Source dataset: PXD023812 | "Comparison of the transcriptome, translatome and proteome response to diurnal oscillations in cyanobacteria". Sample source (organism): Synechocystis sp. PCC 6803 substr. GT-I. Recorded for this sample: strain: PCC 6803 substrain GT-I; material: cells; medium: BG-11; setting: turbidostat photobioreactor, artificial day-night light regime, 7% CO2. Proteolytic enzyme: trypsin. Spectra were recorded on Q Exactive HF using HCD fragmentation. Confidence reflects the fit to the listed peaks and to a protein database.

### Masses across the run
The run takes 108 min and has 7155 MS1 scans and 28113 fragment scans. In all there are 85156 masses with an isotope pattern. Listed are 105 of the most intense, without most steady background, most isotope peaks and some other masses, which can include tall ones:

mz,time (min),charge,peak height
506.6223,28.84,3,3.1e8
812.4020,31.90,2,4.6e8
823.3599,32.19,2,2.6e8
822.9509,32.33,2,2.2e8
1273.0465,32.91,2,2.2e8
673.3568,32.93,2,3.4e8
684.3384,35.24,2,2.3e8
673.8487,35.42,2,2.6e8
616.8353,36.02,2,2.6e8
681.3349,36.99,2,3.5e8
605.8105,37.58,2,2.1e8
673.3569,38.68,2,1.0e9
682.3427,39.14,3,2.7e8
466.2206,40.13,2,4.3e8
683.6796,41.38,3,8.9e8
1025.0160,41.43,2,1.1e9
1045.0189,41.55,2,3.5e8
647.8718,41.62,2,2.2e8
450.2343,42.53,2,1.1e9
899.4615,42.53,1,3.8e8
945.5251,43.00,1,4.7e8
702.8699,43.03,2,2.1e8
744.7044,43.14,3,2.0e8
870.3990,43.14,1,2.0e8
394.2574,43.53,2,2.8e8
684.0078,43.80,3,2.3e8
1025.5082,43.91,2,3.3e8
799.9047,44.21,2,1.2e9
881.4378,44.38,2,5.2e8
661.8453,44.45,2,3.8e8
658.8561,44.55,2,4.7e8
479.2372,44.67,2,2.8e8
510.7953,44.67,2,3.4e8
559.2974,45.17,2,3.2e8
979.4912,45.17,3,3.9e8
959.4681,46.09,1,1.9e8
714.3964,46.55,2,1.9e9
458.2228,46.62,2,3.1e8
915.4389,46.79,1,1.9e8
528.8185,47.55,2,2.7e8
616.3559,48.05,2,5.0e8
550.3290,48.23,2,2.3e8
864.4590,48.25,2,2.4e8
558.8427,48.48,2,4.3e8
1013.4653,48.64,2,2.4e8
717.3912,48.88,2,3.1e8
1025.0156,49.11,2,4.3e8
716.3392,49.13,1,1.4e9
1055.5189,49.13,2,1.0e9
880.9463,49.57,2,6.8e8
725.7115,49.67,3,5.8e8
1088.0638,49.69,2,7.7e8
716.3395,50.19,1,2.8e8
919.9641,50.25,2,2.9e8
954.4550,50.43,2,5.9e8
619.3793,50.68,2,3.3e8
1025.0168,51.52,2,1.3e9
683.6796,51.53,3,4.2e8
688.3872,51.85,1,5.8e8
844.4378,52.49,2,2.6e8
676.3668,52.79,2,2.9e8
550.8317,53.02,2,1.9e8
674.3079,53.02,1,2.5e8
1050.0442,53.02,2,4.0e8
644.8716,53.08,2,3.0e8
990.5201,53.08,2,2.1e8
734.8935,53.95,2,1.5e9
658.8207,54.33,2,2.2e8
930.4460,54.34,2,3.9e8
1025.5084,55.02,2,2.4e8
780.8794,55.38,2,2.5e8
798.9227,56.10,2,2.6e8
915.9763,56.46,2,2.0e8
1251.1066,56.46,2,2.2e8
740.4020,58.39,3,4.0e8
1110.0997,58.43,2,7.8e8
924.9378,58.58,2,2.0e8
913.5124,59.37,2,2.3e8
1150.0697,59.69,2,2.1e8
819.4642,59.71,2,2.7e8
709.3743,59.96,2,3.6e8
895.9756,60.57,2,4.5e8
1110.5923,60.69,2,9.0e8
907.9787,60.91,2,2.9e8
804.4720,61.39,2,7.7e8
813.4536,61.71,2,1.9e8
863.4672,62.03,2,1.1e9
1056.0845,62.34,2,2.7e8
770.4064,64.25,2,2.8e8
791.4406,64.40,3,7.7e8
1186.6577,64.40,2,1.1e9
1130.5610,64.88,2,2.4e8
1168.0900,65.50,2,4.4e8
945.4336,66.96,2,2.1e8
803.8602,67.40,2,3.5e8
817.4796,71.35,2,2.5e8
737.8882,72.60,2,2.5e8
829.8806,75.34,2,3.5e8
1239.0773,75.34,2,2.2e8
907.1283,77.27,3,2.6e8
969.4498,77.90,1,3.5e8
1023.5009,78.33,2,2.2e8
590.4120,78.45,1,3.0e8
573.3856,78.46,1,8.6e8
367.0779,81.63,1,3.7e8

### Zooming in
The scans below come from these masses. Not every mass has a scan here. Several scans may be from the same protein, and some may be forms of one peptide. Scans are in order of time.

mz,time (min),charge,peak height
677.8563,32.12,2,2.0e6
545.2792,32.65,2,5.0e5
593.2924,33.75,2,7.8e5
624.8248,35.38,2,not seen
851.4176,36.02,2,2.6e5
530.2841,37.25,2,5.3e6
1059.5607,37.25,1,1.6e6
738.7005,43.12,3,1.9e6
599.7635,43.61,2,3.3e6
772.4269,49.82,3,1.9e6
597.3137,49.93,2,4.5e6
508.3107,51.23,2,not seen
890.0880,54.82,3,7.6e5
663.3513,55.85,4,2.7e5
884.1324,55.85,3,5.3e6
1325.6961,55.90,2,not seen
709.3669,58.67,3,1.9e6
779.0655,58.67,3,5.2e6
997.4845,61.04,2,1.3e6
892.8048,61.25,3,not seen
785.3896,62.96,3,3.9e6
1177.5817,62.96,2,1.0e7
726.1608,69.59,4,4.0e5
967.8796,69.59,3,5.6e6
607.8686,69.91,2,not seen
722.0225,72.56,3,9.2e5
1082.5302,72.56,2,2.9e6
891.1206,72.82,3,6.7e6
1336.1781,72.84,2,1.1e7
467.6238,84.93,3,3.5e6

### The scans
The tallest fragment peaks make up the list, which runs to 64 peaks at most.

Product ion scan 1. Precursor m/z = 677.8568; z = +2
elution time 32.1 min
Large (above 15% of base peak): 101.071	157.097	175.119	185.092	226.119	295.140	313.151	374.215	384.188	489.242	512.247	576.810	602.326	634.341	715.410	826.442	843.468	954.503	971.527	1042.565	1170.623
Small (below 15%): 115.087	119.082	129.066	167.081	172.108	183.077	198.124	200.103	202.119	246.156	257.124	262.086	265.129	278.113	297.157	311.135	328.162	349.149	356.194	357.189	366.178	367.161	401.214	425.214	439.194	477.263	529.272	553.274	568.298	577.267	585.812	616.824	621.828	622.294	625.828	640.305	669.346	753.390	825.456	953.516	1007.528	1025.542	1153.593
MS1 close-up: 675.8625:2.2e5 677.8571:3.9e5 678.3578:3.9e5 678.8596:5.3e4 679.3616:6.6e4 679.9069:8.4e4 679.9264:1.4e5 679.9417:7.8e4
What each peak is: 175.12 = y(1) | 246.16 = y(2) | 374.22 = y(3) | 489.24 = y(4) | 602.33 = y(5) | 715.41 = y(6) | 843.47 = y(7) | 971.53 = y(8) | 1042.57 = y(9) | 1170.62 = y(10) | 585.81 = y(10)++ | 634.34 = y(11)++ | 185.09 = b(2) | 313.15 = b(3) | 384.19 = b(4) | 512.25 = b(5) | 640.31 = b(6) | 753.39 = b(7) | 357.19 = y(3)-NH3 | 825.46 = y(7)-H2O | 826.44 = y(7)-NH3 | 953.52 = y(8)-H2O | 954.50 = y(8)-NH3 | 477.26 = y(8)-H2O++ | 1025.54 = y(9)-NH3 | 1153.59 = y(10)-NH3 | 576.81 = y(10)-H2O++ | 625.83 = y(11)-NH3++ | 167.08 = b(2)-H2O | 295.14 = b(3)-H2O | 366.18 = b(4)-H2O | 367.16 = b(4)-NH3 | 622.29 = b(6)-H2O | 157.10 = a(2) | 356.19 = a(4) | 669.35 = p-NH3++ | 172.11 = internal QA-CO | 198.12 = internal PQ-CO | 200.10 = internal QA | 226.12 = internal PQ | 257.12 = internal QQ | 297.16 = internal PQA | 328.16 = internal QAQ | 425.21 = internal PQAQ | 553.27 = internal PQAQQ | 101.07 = immonium Q
ID: SPQAQQILDQAR
Estimated confidence: 99%
Protein: beta-fructofuranosidase (lim17, P74573)

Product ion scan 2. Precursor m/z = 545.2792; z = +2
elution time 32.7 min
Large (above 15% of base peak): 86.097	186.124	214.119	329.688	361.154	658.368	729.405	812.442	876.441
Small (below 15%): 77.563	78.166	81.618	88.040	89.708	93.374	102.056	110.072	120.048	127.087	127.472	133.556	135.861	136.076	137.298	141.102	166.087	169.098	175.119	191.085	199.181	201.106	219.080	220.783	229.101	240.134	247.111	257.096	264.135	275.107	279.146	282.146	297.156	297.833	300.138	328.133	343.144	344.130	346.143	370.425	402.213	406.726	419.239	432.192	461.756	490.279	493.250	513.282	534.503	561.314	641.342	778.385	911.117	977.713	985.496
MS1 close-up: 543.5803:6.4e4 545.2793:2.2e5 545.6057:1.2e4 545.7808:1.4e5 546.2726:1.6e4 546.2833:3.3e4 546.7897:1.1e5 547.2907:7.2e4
What each peak is: 175.12 = y(1) | 419.24 = y(3) | 490.28 = y(4) | 561.31 = y(5) | 658.37 = y(6) | 329.69 = y(6)++ | 729.41 = y(7) | 876.44 = y(8) | 214.12 = b(2) | 361.15 = b(3) | 432.19 = b(4) | 402.21 = y(3)-NH3 | 641.34 = y(6)-NH3 | 812.44 = y(8)-CH4SO | 297.16 = b(3)-CH4SO | 343.14 = b(3)-H2O | 344.13 = b(3)-NH3 | 186.12 = a(2) | 513.28 = p-CH4SO++ | 141.10 = internal AP-CO | 169.10 = internal AP | 191.09 = internal M[Oxidation]A-CO | 219.08 = internal M[Oxidation]A | 240.13 = internal APA | 247.11 = internal VM[Oxidation]
ID: NVM[Oxidation]APAAPFR
Estimated confidence: 99%
Protein: Sulfite reductase [ferredoxin] (sir, P72854)

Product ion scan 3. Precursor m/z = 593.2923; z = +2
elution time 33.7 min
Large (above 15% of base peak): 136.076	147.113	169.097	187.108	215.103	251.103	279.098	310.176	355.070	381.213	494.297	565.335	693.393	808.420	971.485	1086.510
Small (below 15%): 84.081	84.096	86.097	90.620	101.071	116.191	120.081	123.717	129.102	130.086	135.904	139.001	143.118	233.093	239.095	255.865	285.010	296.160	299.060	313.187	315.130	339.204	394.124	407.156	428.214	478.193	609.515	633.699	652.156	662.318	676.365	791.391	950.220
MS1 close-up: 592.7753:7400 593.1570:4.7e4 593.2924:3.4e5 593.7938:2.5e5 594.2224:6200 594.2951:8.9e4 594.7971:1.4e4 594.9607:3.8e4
What each peak is: 147.11 = y(1) | 310.18 = y(2) | 381.21 = y(3) | 494.30 = y(4) | 565.34 = y(5) | 693.39 = y(6) | 808.42 = y(7) | 971.49 = y(8) | 1086.51 = y(9) | 215.10 = b(2) | 129.10 = y(1)-H2O | 130.09 = y(1)-NH3 | 676.37 = y(6)-NH3 | 791.39 = y(7)-NH3 | 187.11 = a(2) | 251.10 = internal DY-CO | 279.10 = internal DY | 313.19 = internal QAI | 315.13 = internal DQA | 394.12 = internal DYD | 407.16 = internal YDQ | 428.21 = internal DQAI | 478.19 = internal YDQA | 84.08 = immonium K-NH3 | 86.10 = immonium L/I | 101.07 = immonium Q | 136.08 = immonium Y
ID: VDYDQAIAYK
Estimated confidence: 99%
Protein: 4-alpha-glucanotransferase (malQ, P72785)

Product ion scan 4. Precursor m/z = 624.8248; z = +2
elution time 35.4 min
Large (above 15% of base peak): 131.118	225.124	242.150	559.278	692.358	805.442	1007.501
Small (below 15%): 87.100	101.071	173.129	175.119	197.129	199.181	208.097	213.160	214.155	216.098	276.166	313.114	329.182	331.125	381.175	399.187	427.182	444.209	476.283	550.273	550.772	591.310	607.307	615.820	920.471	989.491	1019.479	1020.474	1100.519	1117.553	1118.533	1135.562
What each peak is: 175.12 = y(1) | 276.17 = y(2) | 476.28 = y(4) | 591.31 = y(5) | 692.36 = y(6) | 805.44 = y(7) | 920.47 = y(8) | 1007.50 = y(9) | 1135.56 = y(10) | 242.15 = b(2) | 329.18 = b(3) | 444.21 = b(4) | 989.49 = y(9)-H2O | 1117.55 = y(10)-H2O | 1118.53 = y(10)-NH3 | 559.28 = y(10)-H2O++ | 225.12 = b(2)-NH3 | 427.18 = b(4)-NH3 | 214.16 = a(2) | 615.82 = p-H2O++ | 216.10 = internal QS | 313.11 = internal QSD-H2O | 331.13 = internal QSD | 101.07 = immonium Q
ID: IQSDLTN[Deamidated]SLTR
Estimated confidence: 99%
Protein: Dihydrolipoyl dehydrogenase (lpdA, P72740)

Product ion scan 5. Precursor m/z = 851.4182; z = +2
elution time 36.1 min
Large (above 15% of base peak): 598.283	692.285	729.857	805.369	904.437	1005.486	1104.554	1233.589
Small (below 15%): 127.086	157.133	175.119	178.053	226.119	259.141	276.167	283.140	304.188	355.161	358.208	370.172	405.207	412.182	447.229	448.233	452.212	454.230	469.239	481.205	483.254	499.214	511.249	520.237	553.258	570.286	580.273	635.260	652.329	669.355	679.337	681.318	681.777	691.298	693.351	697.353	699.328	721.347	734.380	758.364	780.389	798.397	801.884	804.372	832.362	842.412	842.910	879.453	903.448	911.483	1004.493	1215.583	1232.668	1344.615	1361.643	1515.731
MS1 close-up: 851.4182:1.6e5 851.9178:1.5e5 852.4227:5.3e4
What each peak is: 175.12 = y(1) | 276.17 = y(2) | 405.21 = y(3) | 520.24 = y(4) | 635.26 = y(5) | 692.29 = y(6) | 805.37 = y(7) | 904.44 = y(8) | 1005.49 = y(9) | 1104.55 = y(10) | 1233.59 = y(11) | 1361.64 = y(12) | 729.86 = y(13)++ | 1515.73 = y(14) | 758.36 = y(14)++ | 801.88 = y(15)++ | 469.24 = b(5) | 598.28 = b(6) | 697.35 = b(7) | 798.40 = b(8) | 259.14 = y(2)-NH3 | 1215.58 = y(11)-H2O | 1344.62 = y(12)-NH3 | 721.35 = y(13)-NH3++ | 226.12 = b(3)-H2O | 452.21 = b(5)-NH3 | 580.27 = b(6)-H2O | 679.34 = b(7)-H2O | 780.39 = b(8)-H2O | 879.45 = b(9)-H2O | 570.29 = a(6) | 669.36 = a(7) | 842.41 = p-H2O++ | 842.91 = p-NH3++ | 283.14 = internal GPQ | 355.16 = internal PQE | 370.17 = internal SGPQ | 412.18 = internal GPQE | 454.23 = internal PQEV
ID: VSGPQEVTVIGDN[Deamidated]ETR
Estimated confidence: 99%
Protein: Dihydrolipoyl dehydrogenase (lpdA, P72740)

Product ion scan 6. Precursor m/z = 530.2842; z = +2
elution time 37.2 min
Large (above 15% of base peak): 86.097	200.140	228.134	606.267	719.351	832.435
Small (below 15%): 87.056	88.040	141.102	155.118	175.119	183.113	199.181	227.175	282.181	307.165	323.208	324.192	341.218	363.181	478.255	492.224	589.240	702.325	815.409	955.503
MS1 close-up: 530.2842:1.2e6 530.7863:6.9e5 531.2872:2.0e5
What each peak is: 175.12 = y(1) | 363.18 = y(3) | 492.22 = y(4) | 606.27 = y(5) | 719.35 = y(6) | 832.44 = y(7) | 228.13 = b(2) | 341.22 = b(3) | 589.24 = y(5)-NH3 | 702.33 = y(6)-NH3 | 815.41 = y(7)-NH3 | 323.21 = b(3)-H2O | 324.19 = b(3)-NH3 | 87.06 = a(1) | 200.14 = a(2) | 199.18 = internal IL-CO | 227.18 = internal IL | 86.10 = immonium L/I
ID: NILLNEGMR
Estimated confidence: 99%
Protein: Photosystem II D2 protein (psbD, P09192)

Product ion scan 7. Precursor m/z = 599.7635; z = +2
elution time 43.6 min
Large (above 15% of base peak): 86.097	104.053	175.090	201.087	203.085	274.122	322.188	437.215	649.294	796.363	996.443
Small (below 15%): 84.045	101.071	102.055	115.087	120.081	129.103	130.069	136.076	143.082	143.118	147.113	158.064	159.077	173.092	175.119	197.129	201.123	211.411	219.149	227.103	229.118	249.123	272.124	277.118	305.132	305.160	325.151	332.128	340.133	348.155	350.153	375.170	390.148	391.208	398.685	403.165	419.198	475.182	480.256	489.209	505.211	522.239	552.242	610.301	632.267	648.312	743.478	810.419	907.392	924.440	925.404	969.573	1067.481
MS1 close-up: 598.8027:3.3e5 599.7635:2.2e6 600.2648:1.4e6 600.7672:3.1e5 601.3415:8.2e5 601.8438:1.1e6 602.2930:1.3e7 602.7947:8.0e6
What each peak is: 175.12 = y(1) | 322.19 = y(2) | 437.22 = y(3) | 552.24 = y(4) | 649.29 = y(5) | 325.15 = y(5)++ | 796.36 = y(6) | 398.69 = y(6)++ | 925.40 = y(7) | 996.44 = y(8) | 1067.48 = y(9) | 203.09 = b(2) | 274.12 = b(3) | 403.17 = b(4) | 305.16 = y(2)-NH3 | 632.27 = y(5)-NH3 | 907.39 = y(7)-H2O | 175.09 = a(2) | 375.17 = a(4) | 115.09 = internal AA-CO | 143.08 = internal AA | 173.09 = internal AE-CO | 201.09 = internal AE | 249.12 = internal EF-CO | 272.12 = internal AAE | 277.12 = internal EF | 348.16 = internal AEF | 475.18 = internal FPDN[Deamidated] | 84.05 = immonium E-H2O | 102.06 = immonium E | 104.05 = immonium M | 120.08 = immonium F
ID: MAAEFPDN[Deamidated]FR
Estimated confidence: 99%
Protein: Ferredoxin--NADP reductase (petH, Q55318)

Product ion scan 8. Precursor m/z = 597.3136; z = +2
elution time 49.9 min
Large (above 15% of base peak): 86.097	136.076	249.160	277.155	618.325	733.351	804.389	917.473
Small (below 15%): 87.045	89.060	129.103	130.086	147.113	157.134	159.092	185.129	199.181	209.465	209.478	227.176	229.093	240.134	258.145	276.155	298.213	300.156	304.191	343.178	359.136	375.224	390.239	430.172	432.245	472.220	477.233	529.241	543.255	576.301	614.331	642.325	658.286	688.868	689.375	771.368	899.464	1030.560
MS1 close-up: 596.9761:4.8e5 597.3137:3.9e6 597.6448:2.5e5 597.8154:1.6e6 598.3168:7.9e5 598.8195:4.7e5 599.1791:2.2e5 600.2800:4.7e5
What each peak is: 147.11 = y(1) | 276.16 = y(2) | 375.22 = y(3) | 432.25 = y(4) | 618.33 = y(5) | 733.35 = y(6) | 804.39 = y(7) | 917.47 = y(8) | 1030.56 = y(9) | 277.16 = b(2) | 390.24 = b(3) | 576.30 = b(5) | 129.10 = y(1)-H2O | 130.09 = y(1)-NH3 | 258.15 = y(2)-H2O | 899.46 = y(8)-H2O | 249.16 = a(2) | 157.13 = internal LA-CO | 185.13 = internal LA | 199.18 = internal LL-CO | 227.18 = internal LL | 298.21 = internal LLA | 300.16 = internal LAD | 343.18 = internal WGV | 359.14 = internal DWG | 430.17 = internal ADWG | 472.22 = internal WGVE | 86.10 = immonium L/I | 136.08 = immonium Y | 159.09 = immonium W
ID: YLLADWGVEK
Estimated confidence: 99%
Protein: Sulfite reductase [ferredoxin] (sir, P72854)

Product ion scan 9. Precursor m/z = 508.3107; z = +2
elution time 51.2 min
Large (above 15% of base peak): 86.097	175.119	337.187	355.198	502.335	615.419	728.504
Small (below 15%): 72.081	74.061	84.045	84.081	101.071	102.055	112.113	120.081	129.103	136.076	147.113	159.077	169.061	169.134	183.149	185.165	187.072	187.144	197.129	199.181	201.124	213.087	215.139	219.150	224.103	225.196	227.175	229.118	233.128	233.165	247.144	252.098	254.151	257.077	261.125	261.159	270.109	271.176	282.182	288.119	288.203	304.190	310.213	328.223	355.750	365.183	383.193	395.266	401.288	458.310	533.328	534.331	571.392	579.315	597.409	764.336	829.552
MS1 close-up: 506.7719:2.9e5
What each peak is: 175.12 = y(1) | 288.20 = y(2) | 401.29 = y(3) | 502.34 = y(4) | 615.42 = y(5) | 728.50 = y(6) | 829.55 = y(7) | 187.07 = b(2) | 288.12 = b(3) | 271.18 = y(2)-NH3 | 597.41 = y(5)-H2O | 355.75 = y(6)-H2O++ | 169.06 = b(2)-H2O | 270.11 = b(3)-H2O | 383.19 = b(4)-H2O | 102.06 = a(1) | 159.08 = a(2) | 187.14 = internal TL-CO | 197.13 = internal TL-H2O | 199.18 = internal LL-CO | 215.14 = internal TL | 227.18 = internal LL | 310.21 = internal TLL-H2O | 328.22 = internal TLL | 74.06 = immonium T | 84.05 = immonium E-H2O | 86.10 = immonium L/I
ID: EGTLLTILR
Estimated confidence: 99%
Protein: Uncharacterized WD repeat-containing protein sll0163 (sll0163, Q55563)

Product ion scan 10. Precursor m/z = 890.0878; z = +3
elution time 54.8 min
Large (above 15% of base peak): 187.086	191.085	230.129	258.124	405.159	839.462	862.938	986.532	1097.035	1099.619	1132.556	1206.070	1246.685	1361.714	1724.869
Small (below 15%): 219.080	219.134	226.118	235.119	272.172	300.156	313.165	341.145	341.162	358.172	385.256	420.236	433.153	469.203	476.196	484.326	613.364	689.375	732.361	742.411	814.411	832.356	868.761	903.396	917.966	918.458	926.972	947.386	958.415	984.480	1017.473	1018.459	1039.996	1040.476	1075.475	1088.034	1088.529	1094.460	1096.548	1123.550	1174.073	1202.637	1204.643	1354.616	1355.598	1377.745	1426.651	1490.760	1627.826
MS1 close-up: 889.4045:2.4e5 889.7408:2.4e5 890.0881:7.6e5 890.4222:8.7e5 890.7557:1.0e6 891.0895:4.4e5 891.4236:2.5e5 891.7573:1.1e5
What each peak is: 272.17 = y(2) | 385.26 = y(3) | 484.33 = y(4) | 613.36 = y(5) | 742.41 = y(6) | 839.46 = y(7) | 420.24 = y(7)++ | 986.53 = y(8) | 1099.62 = y(9) | 1246.69 = y(10) | 1361.71 = y(11) | 1490.76 = y(12) | 1627.83 = y(13) | 814.41 = y(13)++ | 1724.87 = y(14) | 862.94 = y(14)++ | 926.97 = y(15)++ | 984.48 = y(16)++ | 1097.04 = y(18)++ | 1132.56 = y(19)++ | 1206.07 = y(20)++ | 258.12 = b(2) | 405.16 = b(3) | 476.20 = b(4) | 917.97 = y(15)-H2O++ | 918.46 = y(15)-NH3++ | 1040.00 = y(17)-NH3++ | 1088.03 = y(18)-H2O++ | 1088.53 = y(18)-NH3++ | 1123.55 = y(19)-H2O++ | 1174.07 = y(20)-CH4SO++ | 341.16 = b(3)-CH4SO | 230.13 = a(2) | 868.76 = p-CH4SO+++ | 191.09 = internal M[Oxidation]A-CO | 219.08 = internal M[Oxidation]A | 226.12 = internal PQ | 235.12 = internal PH | 341.15 = internal PQD | 469.20 = internal PQDQ
ID: AWM[Oxidation]APQDQPHEN[Deamidated]FIFPEEVLPR
Estimated confidence: 99%
Protein: Photosystem II D2 protein (psbD, P09192)

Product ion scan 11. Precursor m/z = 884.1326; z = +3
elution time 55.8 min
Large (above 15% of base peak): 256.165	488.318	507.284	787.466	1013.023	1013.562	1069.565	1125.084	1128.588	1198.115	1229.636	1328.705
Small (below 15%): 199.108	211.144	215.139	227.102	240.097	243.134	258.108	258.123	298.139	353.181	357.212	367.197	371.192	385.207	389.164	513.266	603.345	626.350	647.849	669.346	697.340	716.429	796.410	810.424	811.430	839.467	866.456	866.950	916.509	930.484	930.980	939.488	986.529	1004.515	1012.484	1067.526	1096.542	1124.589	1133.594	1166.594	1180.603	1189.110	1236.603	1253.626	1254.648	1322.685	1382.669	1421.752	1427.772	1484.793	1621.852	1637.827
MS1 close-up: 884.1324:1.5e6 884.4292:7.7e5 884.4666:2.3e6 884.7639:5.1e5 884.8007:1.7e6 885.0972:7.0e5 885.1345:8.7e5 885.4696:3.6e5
What each peak is: 488.32 = y(4) | 603.35 = y(5) | 716.43 = y(6) | 787.47 = y(7) | 916.51 = y(8) | 1013.56 = y(9) | 507.28 = y(9)++ | 1128.59 = y(10) | 1229.64 = y(11) | 1328.71 = y(12) | 1427.77 = y(13) | 1484.79 = y(14) | 1621.85 = y(15) | 811.43 = y(15)++ | 939.49 = y(17)++ | 1013.02 = y(18)++ | 1069.57 = y(19)++ | 1133.59 = y(20)++ | 1198.12 = y(21)++ | 1254.65 = y(22)++ | 256.17 = b(3) | 385.21 = b(4) | 513.27 = b(5) | 626.35 = b(6) | 1166.59 = b(10) | 1322.69 = b(12) | 1421.75 = b(13) | 1637.83 = b(15) | 1189.11 = b(22)++ | 866.46 = y(16)-H2O++ | 866.95 = y(16)-NH3++ | 930.48 = y(17)-H2O++ | 930.98 = y(17)-NH3++ | 1004.52 = y(18)-NH3++ | 1124.59 = y(20)-H2O++ | 1125.08 = y(20)-NH3++ | 367.20 = b(4)-H2O | 357.21 = a(4) | 199.11 = internal PE-CO | 215.14 = internal TL | 227.10 = internal PE | 240.10 = internal EQ-H2O | 243.13 = internal IE | 258.11 = internal EQ | 298.14 = internal PEA | 353.18 = internal IEQ-H2O | 371.19 = internal IEQ
ID: AAIEQIFQQHGVVTDPEAIDTLVR
Estimated confidence: 99%
Protein: Sulfite reductase [ferredoxin] (sir, P72854)

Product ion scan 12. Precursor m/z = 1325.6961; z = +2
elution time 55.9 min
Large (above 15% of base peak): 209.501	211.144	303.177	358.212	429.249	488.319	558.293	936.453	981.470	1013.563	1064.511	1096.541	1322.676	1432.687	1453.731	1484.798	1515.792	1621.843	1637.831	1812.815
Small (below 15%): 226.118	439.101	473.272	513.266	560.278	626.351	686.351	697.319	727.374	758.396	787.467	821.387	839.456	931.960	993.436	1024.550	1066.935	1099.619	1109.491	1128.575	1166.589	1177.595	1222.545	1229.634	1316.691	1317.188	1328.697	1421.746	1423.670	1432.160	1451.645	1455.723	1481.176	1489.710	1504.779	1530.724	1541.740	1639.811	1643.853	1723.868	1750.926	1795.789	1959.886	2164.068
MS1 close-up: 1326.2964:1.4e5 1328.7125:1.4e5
Same neutral mass as scan 11, at another charge and at about the same time. Recurring here: scan 11's y(4), y(7), y(9), y(10), y(11), y(12), y(14) and y(15).
What each peak is: 488.32 = y(4) | 787.47 = y(7) | 1013.56 = y(9) | 1128.58 = y(10) | 1229.63 = y(11) | 1328.70 = y(12) | 1484.80 = y(14) | 1621.84 = y(15) | 513.27 = b(5) | 626.35 = b(6) | 1166.59 = b(10) | 1322.68 = b(12) | 1421.75 = b(13) | 1637.83 = b(15) | 1504.78 = b(14)-H2O | 1316.69 = p-H2O++ | 1317.19 = p-NH3++
ID: AAIEQIFQQHGVVTDPEAIDTLVR
Estimated confidence: 90%
Protein: Sulfite reductase [ferredoxin] (sir, P72854)
Another precursor seems to contribute: AWMAPQDQPHENFIFPEEVLPR, charge 2, m/z 1326.14; its peaks: 839.46 = y(7) | 1099.62 = y(9) | 1723.87 = y(14) | 1812.82 = b(15)

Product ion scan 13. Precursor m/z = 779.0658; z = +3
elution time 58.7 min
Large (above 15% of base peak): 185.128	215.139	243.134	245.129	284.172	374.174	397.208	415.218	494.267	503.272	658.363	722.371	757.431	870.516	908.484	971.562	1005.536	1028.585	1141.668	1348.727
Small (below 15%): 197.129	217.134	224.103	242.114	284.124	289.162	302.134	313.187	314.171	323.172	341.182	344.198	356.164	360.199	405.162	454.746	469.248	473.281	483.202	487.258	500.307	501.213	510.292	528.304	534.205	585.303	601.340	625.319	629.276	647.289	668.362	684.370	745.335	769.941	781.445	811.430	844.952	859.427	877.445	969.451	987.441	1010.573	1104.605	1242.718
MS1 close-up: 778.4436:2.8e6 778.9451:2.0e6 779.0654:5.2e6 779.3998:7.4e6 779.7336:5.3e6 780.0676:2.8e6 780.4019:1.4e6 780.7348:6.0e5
What each peak is: 284.17 = y(2) | 811.43 = y(7) | 908.48 = y(8) | 454.75 = y(8)++ | 1005.54 = y(9) | 503.27 = y(9)++ | 1104.61 = y(10) | 1348.73 = y(12) | 844.95 = y(16)++ | 243.13 = b(2) | 374.17 = b(3) | 487.26 = b(4) | 647.29 = b(5) | 356.16 = b(3)-H2O | 469.25 = b(4)-H2O | 629.28 = b(5)-H2O | 969.45 = b(9)-H2O | 215.14 = a(2) | 224.10 = internal PGS-H2O | 242.11 = internal PGS | 341.18 = internal PGSV | 344.20 = internal VPF | 397.21 = internal PGIE | 405.16 = internal MLC[Carbamidomethyl] | 510.29 = internal PGIEI | 585.30 = internal PGSVPF | 625.32 = internal PGIEID
ID: EIMLC[Carbamidomethyl]PGSVPFVPPGIEIDHK
Estimated confidence: 99%
Protein: Dihydrolipoyl dehydrogenase (lpdA, P72740)
Another precursor seems to contribute: LAETLGTLVGQLAGGR, charge 2, m/z 778.44; its peaks: 185.13 = b(2) | 289.16 = y(3) | 314.17 = b(3) | 360.20 = y(4) | 415.22 = b(4) | 473.28 = y(5) | 528.30 = b(5) | 601.34 = y(6) | 658.36 = y(7) | 757.43 = y(8) | 870.52 = y(9) | 971.56 = y(10) | 1028.59 = y(11) | 1141.67 = y(12) | 1242.72 = y(13)

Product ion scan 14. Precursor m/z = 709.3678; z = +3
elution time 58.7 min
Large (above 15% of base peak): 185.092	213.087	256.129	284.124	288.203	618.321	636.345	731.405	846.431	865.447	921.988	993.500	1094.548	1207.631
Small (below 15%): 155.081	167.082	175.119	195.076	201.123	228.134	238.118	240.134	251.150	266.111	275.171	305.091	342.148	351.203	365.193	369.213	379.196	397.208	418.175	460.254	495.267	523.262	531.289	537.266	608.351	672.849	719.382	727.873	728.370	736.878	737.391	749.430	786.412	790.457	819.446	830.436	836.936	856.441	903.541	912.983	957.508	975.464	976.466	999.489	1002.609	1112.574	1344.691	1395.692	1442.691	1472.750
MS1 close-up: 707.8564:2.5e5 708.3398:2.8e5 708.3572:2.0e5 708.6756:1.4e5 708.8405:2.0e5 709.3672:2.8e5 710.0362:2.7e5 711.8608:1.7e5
What each peak is: 175.12 = y(1) | 288.20 = y(2) | 460.25 = y(4) | 531.29 = y(5) | 618.32 = y(6) | 731.41 = y(7) | 846.43 = y(8) | 993.50 = y(9) | 1094.55 = y(10) | 1207.63 = y(11) | 1344.69 = y(12) | 672.85 = y(12)++ | 1472.75 = y(13) | 736.88 = y(13)++ | 786.41 = y(14)++ | 836.94 = y(15)++ | 865.45 = y(16)++ | 921.99 = y(17)++ | 957.51 = y(18)++ | 213.09 = b(2) | 284.12 = b(3) | 397.21 = b(4) | 1395.69 = b(13) | 976.47 = y(9)-NH3 | 727.87 = y(13)-H2O++ | 728.37 = y(13)-NH3++ | 856.44 = y(16)-H2O++ | 912.98 = y(17)-H2O++ | 195.08 = b(2)-H2O | 266.11 = b(3)-H2O | 379.20 = b(4)-H2O | 537.27 = b(6)-H2O | 185.09 = a(2) | 256.13 = a(3) | 369.21 = a(4) | 201.12 = internal TV | 228.13 = internal VQ | 251.15 = internal HL | 365.19 = internal VQH
ID: [Delta:H(2)C(2)]-EGAIGTVQHLTFDLSAGDLR
Estimated confidence: 90%
Protein: Ferredoxin--NADP reductase (petH, Q55318)

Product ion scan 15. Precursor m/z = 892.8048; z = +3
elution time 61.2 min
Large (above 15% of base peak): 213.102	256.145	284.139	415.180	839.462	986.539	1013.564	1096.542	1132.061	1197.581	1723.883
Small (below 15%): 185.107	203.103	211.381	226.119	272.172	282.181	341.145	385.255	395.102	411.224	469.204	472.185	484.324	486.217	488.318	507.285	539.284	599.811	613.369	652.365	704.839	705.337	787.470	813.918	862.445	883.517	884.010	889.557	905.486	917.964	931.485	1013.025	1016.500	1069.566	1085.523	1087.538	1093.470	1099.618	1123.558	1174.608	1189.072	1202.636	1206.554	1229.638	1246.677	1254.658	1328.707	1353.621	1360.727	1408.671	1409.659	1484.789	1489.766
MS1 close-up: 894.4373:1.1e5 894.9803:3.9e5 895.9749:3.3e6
What each peak is: 488.32 = y(4) | 787.47 = y(7) | 1013.56 = y(9) | 507.29 = y(9)++ | 1229.64 = y(11) | 1328.71 = y(12) | 1484.79 = y(14) | 1013.03 = y(18)++ | 1069.57 = y(19)++ | 1254.66 = y(22)++ | 282.18 = b(3) | 411.22 = b(4) | 539.28 = b(5) | 652.37 = b(6) | 1174.61 = b(10)-H2O
ID: [Delta:H(2)C(2)]-AAIEQIFQQHGVVTDPEAIDTLVR
Estimated confidence: 35%
Could also be: something unlisted 65%
Protein: Sulfite reductase [ferredoxin] (sir, P72854), if the peptide is right

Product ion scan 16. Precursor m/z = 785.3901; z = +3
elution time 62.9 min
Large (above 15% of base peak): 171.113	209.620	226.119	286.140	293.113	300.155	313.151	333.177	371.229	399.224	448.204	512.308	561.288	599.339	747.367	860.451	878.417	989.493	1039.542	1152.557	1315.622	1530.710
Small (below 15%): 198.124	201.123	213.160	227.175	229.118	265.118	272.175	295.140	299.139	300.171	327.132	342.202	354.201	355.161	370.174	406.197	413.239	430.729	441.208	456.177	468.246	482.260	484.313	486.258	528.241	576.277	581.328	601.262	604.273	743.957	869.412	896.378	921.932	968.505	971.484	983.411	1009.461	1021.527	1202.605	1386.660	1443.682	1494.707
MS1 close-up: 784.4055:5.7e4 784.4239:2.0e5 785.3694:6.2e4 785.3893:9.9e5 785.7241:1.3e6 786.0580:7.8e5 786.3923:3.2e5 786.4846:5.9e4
What each peak is: 333.18 = y(3) | 448.20 = y(4) | 561.29 = y(5) | 747.37 = y(6) | 860.45 = y(7) | 430.73 = y(7)++ | 989.49 = y(8) | 1152.56 = y(9) | 1315.62 = y(10) | 1386.66 = y(11) | 1443.68 = y(12) | 1530.71 = y(13) | 878.42 = y(15)++ | 921.93 = y(16)++ | 171.11 = b(2) | 286.14 = b(3) | 399.22 = b(4) | 512.31 = b(5) | 599.34 = b(6) | 968.51 = b(10) | 1039.54 = b(11) | 1202.61 = b(12) | 1494.71 = b(14) | 971.48 = y(8)-H2O | 869.41 = y(15)-H2O++ | 581.33 = b(6)-H2O | 1021.53 = b(11)-H2O | 371.23 = a(4) | 484.31 = a(5) | 198.12 = internal PQ-CO | 201.12 = internal LS | 226.12 = internal PQ | 227.18 = internal LL | 229.12 = internal DL | 265.12 = internal YE-CO | 272.18 = internal IW-CO | 293.11 = internal YE | 295.14 = internal SPQ-H2O | 299.14 = internal YY-CO | 300.16 = internal ADL | 300.17 = internal IW | 313.15 = internal SPQ | 327.13 = internal YY | 342.20 = internal DLL | 370.17 = internal PQSG | 406.20 = internal YEI | 413.24 = internal ADLL | 441.21 = internal PQSGA | 456.18 = internal YYE | 604.27 = internal PQSGAY
ID: VADLLSPQSGAYYEIWLDGEK
Estimated confidence: 99%
Protein: Sulfite reductase [ferredoxin] (sir, P72854)

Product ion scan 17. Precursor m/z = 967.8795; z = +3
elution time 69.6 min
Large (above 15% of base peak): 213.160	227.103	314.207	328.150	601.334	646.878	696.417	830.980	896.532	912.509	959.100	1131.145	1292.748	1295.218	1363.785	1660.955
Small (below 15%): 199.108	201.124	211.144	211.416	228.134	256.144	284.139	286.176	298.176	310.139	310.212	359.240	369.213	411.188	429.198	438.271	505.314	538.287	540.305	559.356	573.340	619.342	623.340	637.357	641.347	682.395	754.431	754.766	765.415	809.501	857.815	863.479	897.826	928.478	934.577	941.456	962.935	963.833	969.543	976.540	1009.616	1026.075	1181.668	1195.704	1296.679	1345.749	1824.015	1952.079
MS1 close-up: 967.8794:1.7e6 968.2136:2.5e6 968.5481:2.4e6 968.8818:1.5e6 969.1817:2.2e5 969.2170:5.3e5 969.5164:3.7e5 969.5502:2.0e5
What each peak is: 359.24 = y(3) | 559.36 = y(5) | 696.42 = y(6) | 809.50 = y(7) | 896.53 = y(8) | 1009.62 = y(9) | 505.31 = y(9)++ | 1195.70 = y(10) | 1292.75 = y(11) | 646.88 = y(11)++ | 1363.79 = y(12) | 682.40 = y(12)++ | 1660.96 = y(15) | 830.98 = y(15)++ | 1824.02 = y(16) | 912.51 = y(16)++ | 1952.08 = y(17) | 976.54 = y(17)++ | 1026.08 = y(18)++ | 1131.15 = y(20)++ | 1181.67 = y(21)++ | 863.48 = y(23)+++ | 213.16 = b(2) | 314.21 = b(3) | 540.31 = b(5) | 641.35 = b(6) | 623.34 = b(6)-H2O | 199.11 = internal TP | 201.12 = internal VT | 211.14 = internal PL | 227.10 = internal PE | 228.13 = internal VQ | 256.14 = internal PW-CO | 284.14 = internal PW | 298.18 = internal VTP | 310.14 = internal TPE-H2O | 310.21 = internal PLV | 328.15 = internal TPE | 369.21 = internal PSLA | 429.20 = internal TPET | 438.27 = internal PLVQ | 538.29 = internal PETPL | 601.33 = internal PLVQY | 637.36 = internal PETPLV
ID: LVTPETPLVQYPSLAPWLSLHSILAR
Estimated confidence: 99%
Protein: Uncharacterized WD repeat-containing protein sll0163 (sll0163, Q55563)

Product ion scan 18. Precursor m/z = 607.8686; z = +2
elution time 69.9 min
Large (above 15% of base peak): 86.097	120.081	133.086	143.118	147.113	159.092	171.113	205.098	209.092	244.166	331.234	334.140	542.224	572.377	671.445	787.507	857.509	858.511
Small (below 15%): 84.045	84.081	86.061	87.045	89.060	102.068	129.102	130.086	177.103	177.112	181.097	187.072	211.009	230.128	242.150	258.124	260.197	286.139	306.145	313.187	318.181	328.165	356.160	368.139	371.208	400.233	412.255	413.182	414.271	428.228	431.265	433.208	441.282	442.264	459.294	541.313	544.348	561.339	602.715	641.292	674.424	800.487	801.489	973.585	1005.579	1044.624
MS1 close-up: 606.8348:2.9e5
What each peak is: 147.11 = y(1) | 244.17 = y(2) | 414.27 = y(4) | 561.34 = y(5) | 674.42 = y(6) | 787.51 = y(7) | 973.59 = y(8) | 1044.62 = y(9) | 171.11 = b(2) | 242.15 = b(3) | 428.23 = b(4) | 541.31 = b(5) | 129.10 = y(1)-H2O | 130.09 = y(1)-NH3 | 143.12 = a(2) | 400.23 = a(4) | 177.10 = internal FG-CO | 205.10 = internal FG | 230.13 = internal AW-CO | 258.12 = internal AW | 318.18 = internal IFG | 371.21 = internal LAW | 431.27 = internal LIFG | 84.08 = immonium K-NH3 | 86.10 = immonium L/I | 120.08 = immonium F | 159.09 = immonium W
ID: GLAWLIFGIPK
Estimated confidence: 99%
Protein: Ferredoxin--NADP reductase (petH, Q55318)

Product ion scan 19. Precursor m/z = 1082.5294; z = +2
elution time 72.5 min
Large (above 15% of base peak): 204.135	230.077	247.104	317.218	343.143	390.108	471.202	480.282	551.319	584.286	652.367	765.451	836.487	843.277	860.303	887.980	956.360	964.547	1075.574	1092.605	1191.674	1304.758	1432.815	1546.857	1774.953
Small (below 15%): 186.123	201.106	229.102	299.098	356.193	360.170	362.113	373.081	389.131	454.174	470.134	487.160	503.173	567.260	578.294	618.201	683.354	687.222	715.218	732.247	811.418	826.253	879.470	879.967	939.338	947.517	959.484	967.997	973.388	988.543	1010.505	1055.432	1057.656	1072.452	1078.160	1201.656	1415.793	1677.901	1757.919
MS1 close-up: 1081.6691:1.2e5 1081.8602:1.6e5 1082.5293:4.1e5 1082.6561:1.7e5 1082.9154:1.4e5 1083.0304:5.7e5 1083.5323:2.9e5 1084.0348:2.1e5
What each peak is: 204.14 = y(2) | 317.22 = y(3) | 480.28 = y(4) | 551.32 = y(5) | 652.37 = y(6) | 765.45 = y(7) | 836.49 = y(8) | 964.55 = y(9) | 1092.61 = y(10) | 1191.67 = y(11) | 1304.76 = y(12) | 1432.82 = y(13) | 1546.86 = y(14) | 1677.90 = y(15) | 1774.95 = y(16) | 887.98 = y(16)++ | 968.00 = y(17)++ | 230.08 = b(2) | 390.11 = b(3) | 487.16 = b(4) | 618.20 = b(5) | 732.25 = b(6) | 860.30 = b(7) | 973.39 = b(8) | 1072.45 = b(9) | 186.12 = y(2)-H2O | 947.52 = y(9)-NH3 | 1075.57 = y(10)-NH3 | 1415.79 = y(13)-NH3 | 1757.92 = y(16)-NH3 | 879.47 = y(16)-NH3++ | 959.48 = y(17)-NH3++ | 373.08 = b(3)-NH3 | 470.13 = b(4)-NH3 | 715.22 = b(6)-NH3 | 843.28 = b(7)-NH3 | 956.36 = b(8)-NH3 | 1055.43 = b(9)-NH3 | 362.11 = a(3) | 201.11 = internal PM-CO | 229.10 = internal PM | 343.14 = internal PMN | 356.19 = internal NQI | 389.13 = internal C[Carbamidomethyl]PM | 471.20 = internal PMNQ | 503.17 = internal NC[Carbamidomethyl]PM | 584.29 = internal PMNQI | 683.35 = internal PMNQIV | 879.97 = y(16)-NH3++ M+1
ID: DNC[Carbamidomethyl]PMNQIVQQALTAYLGK
Estimated confidence: 99%
Protein: Sulfite reductase [ferredoxin] (sir, P72854)

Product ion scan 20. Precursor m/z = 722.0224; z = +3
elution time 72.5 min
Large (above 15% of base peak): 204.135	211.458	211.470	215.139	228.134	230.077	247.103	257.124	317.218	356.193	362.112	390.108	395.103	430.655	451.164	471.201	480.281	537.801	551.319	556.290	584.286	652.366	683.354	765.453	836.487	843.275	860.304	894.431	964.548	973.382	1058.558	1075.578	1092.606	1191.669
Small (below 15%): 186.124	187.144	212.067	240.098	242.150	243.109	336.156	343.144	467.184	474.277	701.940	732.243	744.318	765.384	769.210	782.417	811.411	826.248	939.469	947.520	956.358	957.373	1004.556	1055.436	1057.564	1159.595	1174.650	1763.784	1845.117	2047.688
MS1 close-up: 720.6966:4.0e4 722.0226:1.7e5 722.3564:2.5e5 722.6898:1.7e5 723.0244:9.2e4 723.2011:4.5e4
Same neutral mass as scan 19, at another charge and at about the same time. The peaks in common include that scan's y(4), y(5), y(6), y(7), y(8), y(9), y(10) and y(11).
What each peak is: 204.14 = y(2) | 317.22 = y(3) | 480.28 = y(4) | 551.32 = y(5) | 652.37 = y(6) | 765.45 = y(7) | 836.49 = y(8) | 964.55 = y(9) | 1092.61 = y(10) | 1191.67 = y(11) | 230.08 = b(2) | 390.11 = b(3) | 732.24 = b(6) | 860.30 = b(7) | 973.38 = b(8) | 186.12 = y(2)-H2O | 947.52 = y(9)-NH3 | 1075.58 = y(10)-NH3 | 537.80 = y(10)-H2O++ | 1174.65 = y(11)-NH3 | 212.07 = b(2)-H2O | 843.28 = b(7)-NH3 | 956.36 = b(8)-NH3 | 1055.44 = b(9)-NH3 | 362.11 = a(3) | 187.14 = internal LT-CO | 215.14 = internal LT | 228.13 = internal VQ | 242.15 = internal QI | 243.11 = internal NQ | 257.12 = internal QQ | 336.16 = internal TAY | 343.14 = internal PMN | 356.19 = internal NQI | 471.20 = internal PMNQ | 584.29 = internal PMNQI | 683.35 = internal PMNQIV
ID: DNC[Carbamidomethyl]PMNQIVQQALTAYLGK
Estimated confidence: 99%
Protein: Sulfite reductase [ferredoxin] (sir, P72854)

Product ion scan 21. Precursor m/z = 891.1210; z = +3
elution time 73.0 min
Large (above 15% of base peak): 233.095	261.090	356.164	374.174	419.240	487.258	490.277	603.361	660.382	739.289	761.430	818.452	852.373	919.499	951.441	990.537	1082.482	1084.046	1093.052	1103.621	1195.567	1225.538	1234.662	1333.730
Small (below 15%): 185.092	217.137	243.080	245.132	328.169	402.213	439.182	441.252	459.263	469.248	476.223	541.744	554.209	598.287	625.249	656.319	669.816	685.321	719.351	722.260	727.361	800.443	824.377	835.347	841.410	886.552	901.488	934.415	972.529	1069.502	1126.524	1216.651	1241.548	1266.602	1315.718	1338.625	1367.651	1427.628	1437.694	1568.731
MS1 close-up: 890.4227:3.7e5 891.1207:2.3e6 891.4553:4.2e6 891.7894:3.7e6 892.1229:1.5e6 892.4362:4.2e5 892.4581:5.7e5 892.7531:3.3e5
What each peak is: 419.24 = y(3) | 490.28 = y(4) | 603.36 = y(5) | 660.38 = y(6) | 761.43 = y(7) | 818.45 = y(8) | 919.50 = y(9) | 990.54 = y(10) | 1103.62 = y(11) | 1234.66 = y(12) | 1333.73 = y(13) | 1093.05 = y(21)++ | 261.09 = b(2) | 374.17 = b(3) | 487.26 = b(4) | 1225.54 = b(11) | 1338.63 = b(12) | 1437.69 = b(13) | 1568.73 = b(14) | 402.21 = y(3)-NH3 | 800.44 = y(8)-H2O | 901.49 = y(9)-H2O | 972.53 = y(10)-H2O | 1216.65 = y(12)-H2O | 1315.72 = y(13)-H2O | 1084.05 = y(21)-H2O++ | 243.08 = b(2)-H2O | 356.16 = b(3)-H2O | 469.25 = b(4)-H2O | 233.10 = a(2) | 459.26 = a(4) | 217.14 = internal ML-CO | 245.13 = internal ML | 439.18 = internal PPDE | 554.21 = internal PPDED | 625.25 = internal PPDEDA
ID: EMLLPPDEDANIVMLATGTGIAPFR
Estimated confidence: 99%
Protein: Ferredoxin--NADP reductase (petH, Q55318)

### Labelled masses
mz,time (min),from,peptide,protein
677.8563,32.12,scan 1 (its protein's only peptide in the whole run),SPQAQQILDQAR,lim17 (rests on one peptide)
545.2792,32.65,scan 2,NVM[Oxidation]APAAPFR,sir
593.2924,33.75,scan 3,VDYDQAIAYK,malQ
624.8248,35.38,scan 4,IQSDLTN[Deamidated]SLTR,lpdA
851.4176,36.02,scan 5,VSGPQEVTVIGDN[Deamidated]ETR,lpdA
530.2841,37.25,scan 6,NILLNEGMR,psbD
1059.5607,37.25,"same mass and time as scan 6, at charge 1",NILLNEGMR,psbD
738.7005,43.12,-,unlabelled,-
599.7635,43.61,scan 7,MAAEFPDN[Deamidated]FR,petH
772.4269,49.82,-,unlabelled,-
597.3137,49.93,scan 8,YLLADWGVEK,sir
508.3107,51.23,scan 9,EGTLLTILR,sll0163
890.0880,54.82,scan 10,AWM[Oxidation]APQDQPHEN[Deamidated]FIFPEEVLPR,psbD
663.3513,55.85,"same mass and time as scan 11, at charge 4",AAIEQIFQQHGVVTDPEAIDTLVR,sir
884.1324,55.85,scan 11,AAIEQIFQQHGVVTDPEAIDTLVR,sir
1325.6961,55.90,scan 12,AAIEQIFQQHGVVTDPEAIDTLVR,sir
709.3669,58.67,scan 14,[Delta:H(2)C(2)]-EGAIGTVQHLTFDLSAGDLR,petH
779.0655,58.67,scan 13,EIMLC[Carbamidomethyl]PGSVPFVPPGIEIDHK,lpdA
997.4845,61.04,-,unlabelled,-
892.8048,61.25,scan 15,[Delta:H(2)C(2)]-AAIEQIFQQHGVVTDPEAIDTLVR (only a guess),"sir, if the peptide is right"
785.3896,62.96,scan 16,VADLLSPQSGAYYEIWLDGEK,sir
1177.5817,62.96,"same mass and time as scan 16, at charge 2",VADLLSPQSGAYYEIWLDGEK,sir
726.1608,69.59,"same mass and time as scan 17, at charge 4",LVTPETPLVQYPSLAPWLSLHSILAR,sll0163
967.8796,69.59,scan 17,LVTPETPLVQYPSLAPWLSLHSILAR,sll0163
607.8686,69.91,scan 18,GLAWLIFGIPK,petH
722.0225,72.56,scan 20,DNC[Carbamidomethyl]PMNQIVQQALTAYLGK,sir
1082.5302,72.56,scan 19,DNC[Carbamidomethyl]PMNQIVQQALTAYLGK,sir
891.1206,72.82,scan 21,EMLLPPDEDANIVMLATGTGIAPFR,petH
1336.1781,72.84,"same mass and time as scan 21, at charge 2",EMLLPPDEDANIVMLATGTGIAPFR,petH
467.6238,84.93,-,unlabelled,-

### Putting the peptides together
- Scans 2, 8, 11, 12, 16, 19 and 20: 5 peptides of Sulfite reductase [ferredoxin] (sir, P72854). These scans cover residues 145-154, 169-189, 323-332, 423-446 and 617-635 of its 635 residues. Scan 15 may belong here too.
- Scans 4, 5 and 13: 3 peptides of Dihydrolipoyl dehydrogenase (lpdA, P72740). These scans cover residues 99-109, 121-136 and 142-162 of its 474 residues.
- Scans 6 and 10: 2 peptides of Photosystem II D2 protein (psbD, P09192). These scans cover residues 318-348 of its 352 residues.
- Scans 7, 14, 18 and 21: 4 peptides of Ferredoxin--NADP reductase (petH, Q55318). These scans cover residues 149-168, 253-277, 295-305 and 318-327 of its 413 residues.
- Scans 9 and 17: 2 peptides of Uncharacterized WD repeat-containing protein sll0163 (sll0163, Q55563). These scans cover residues 975-1000 and 1290-1298 of its 1693 residues.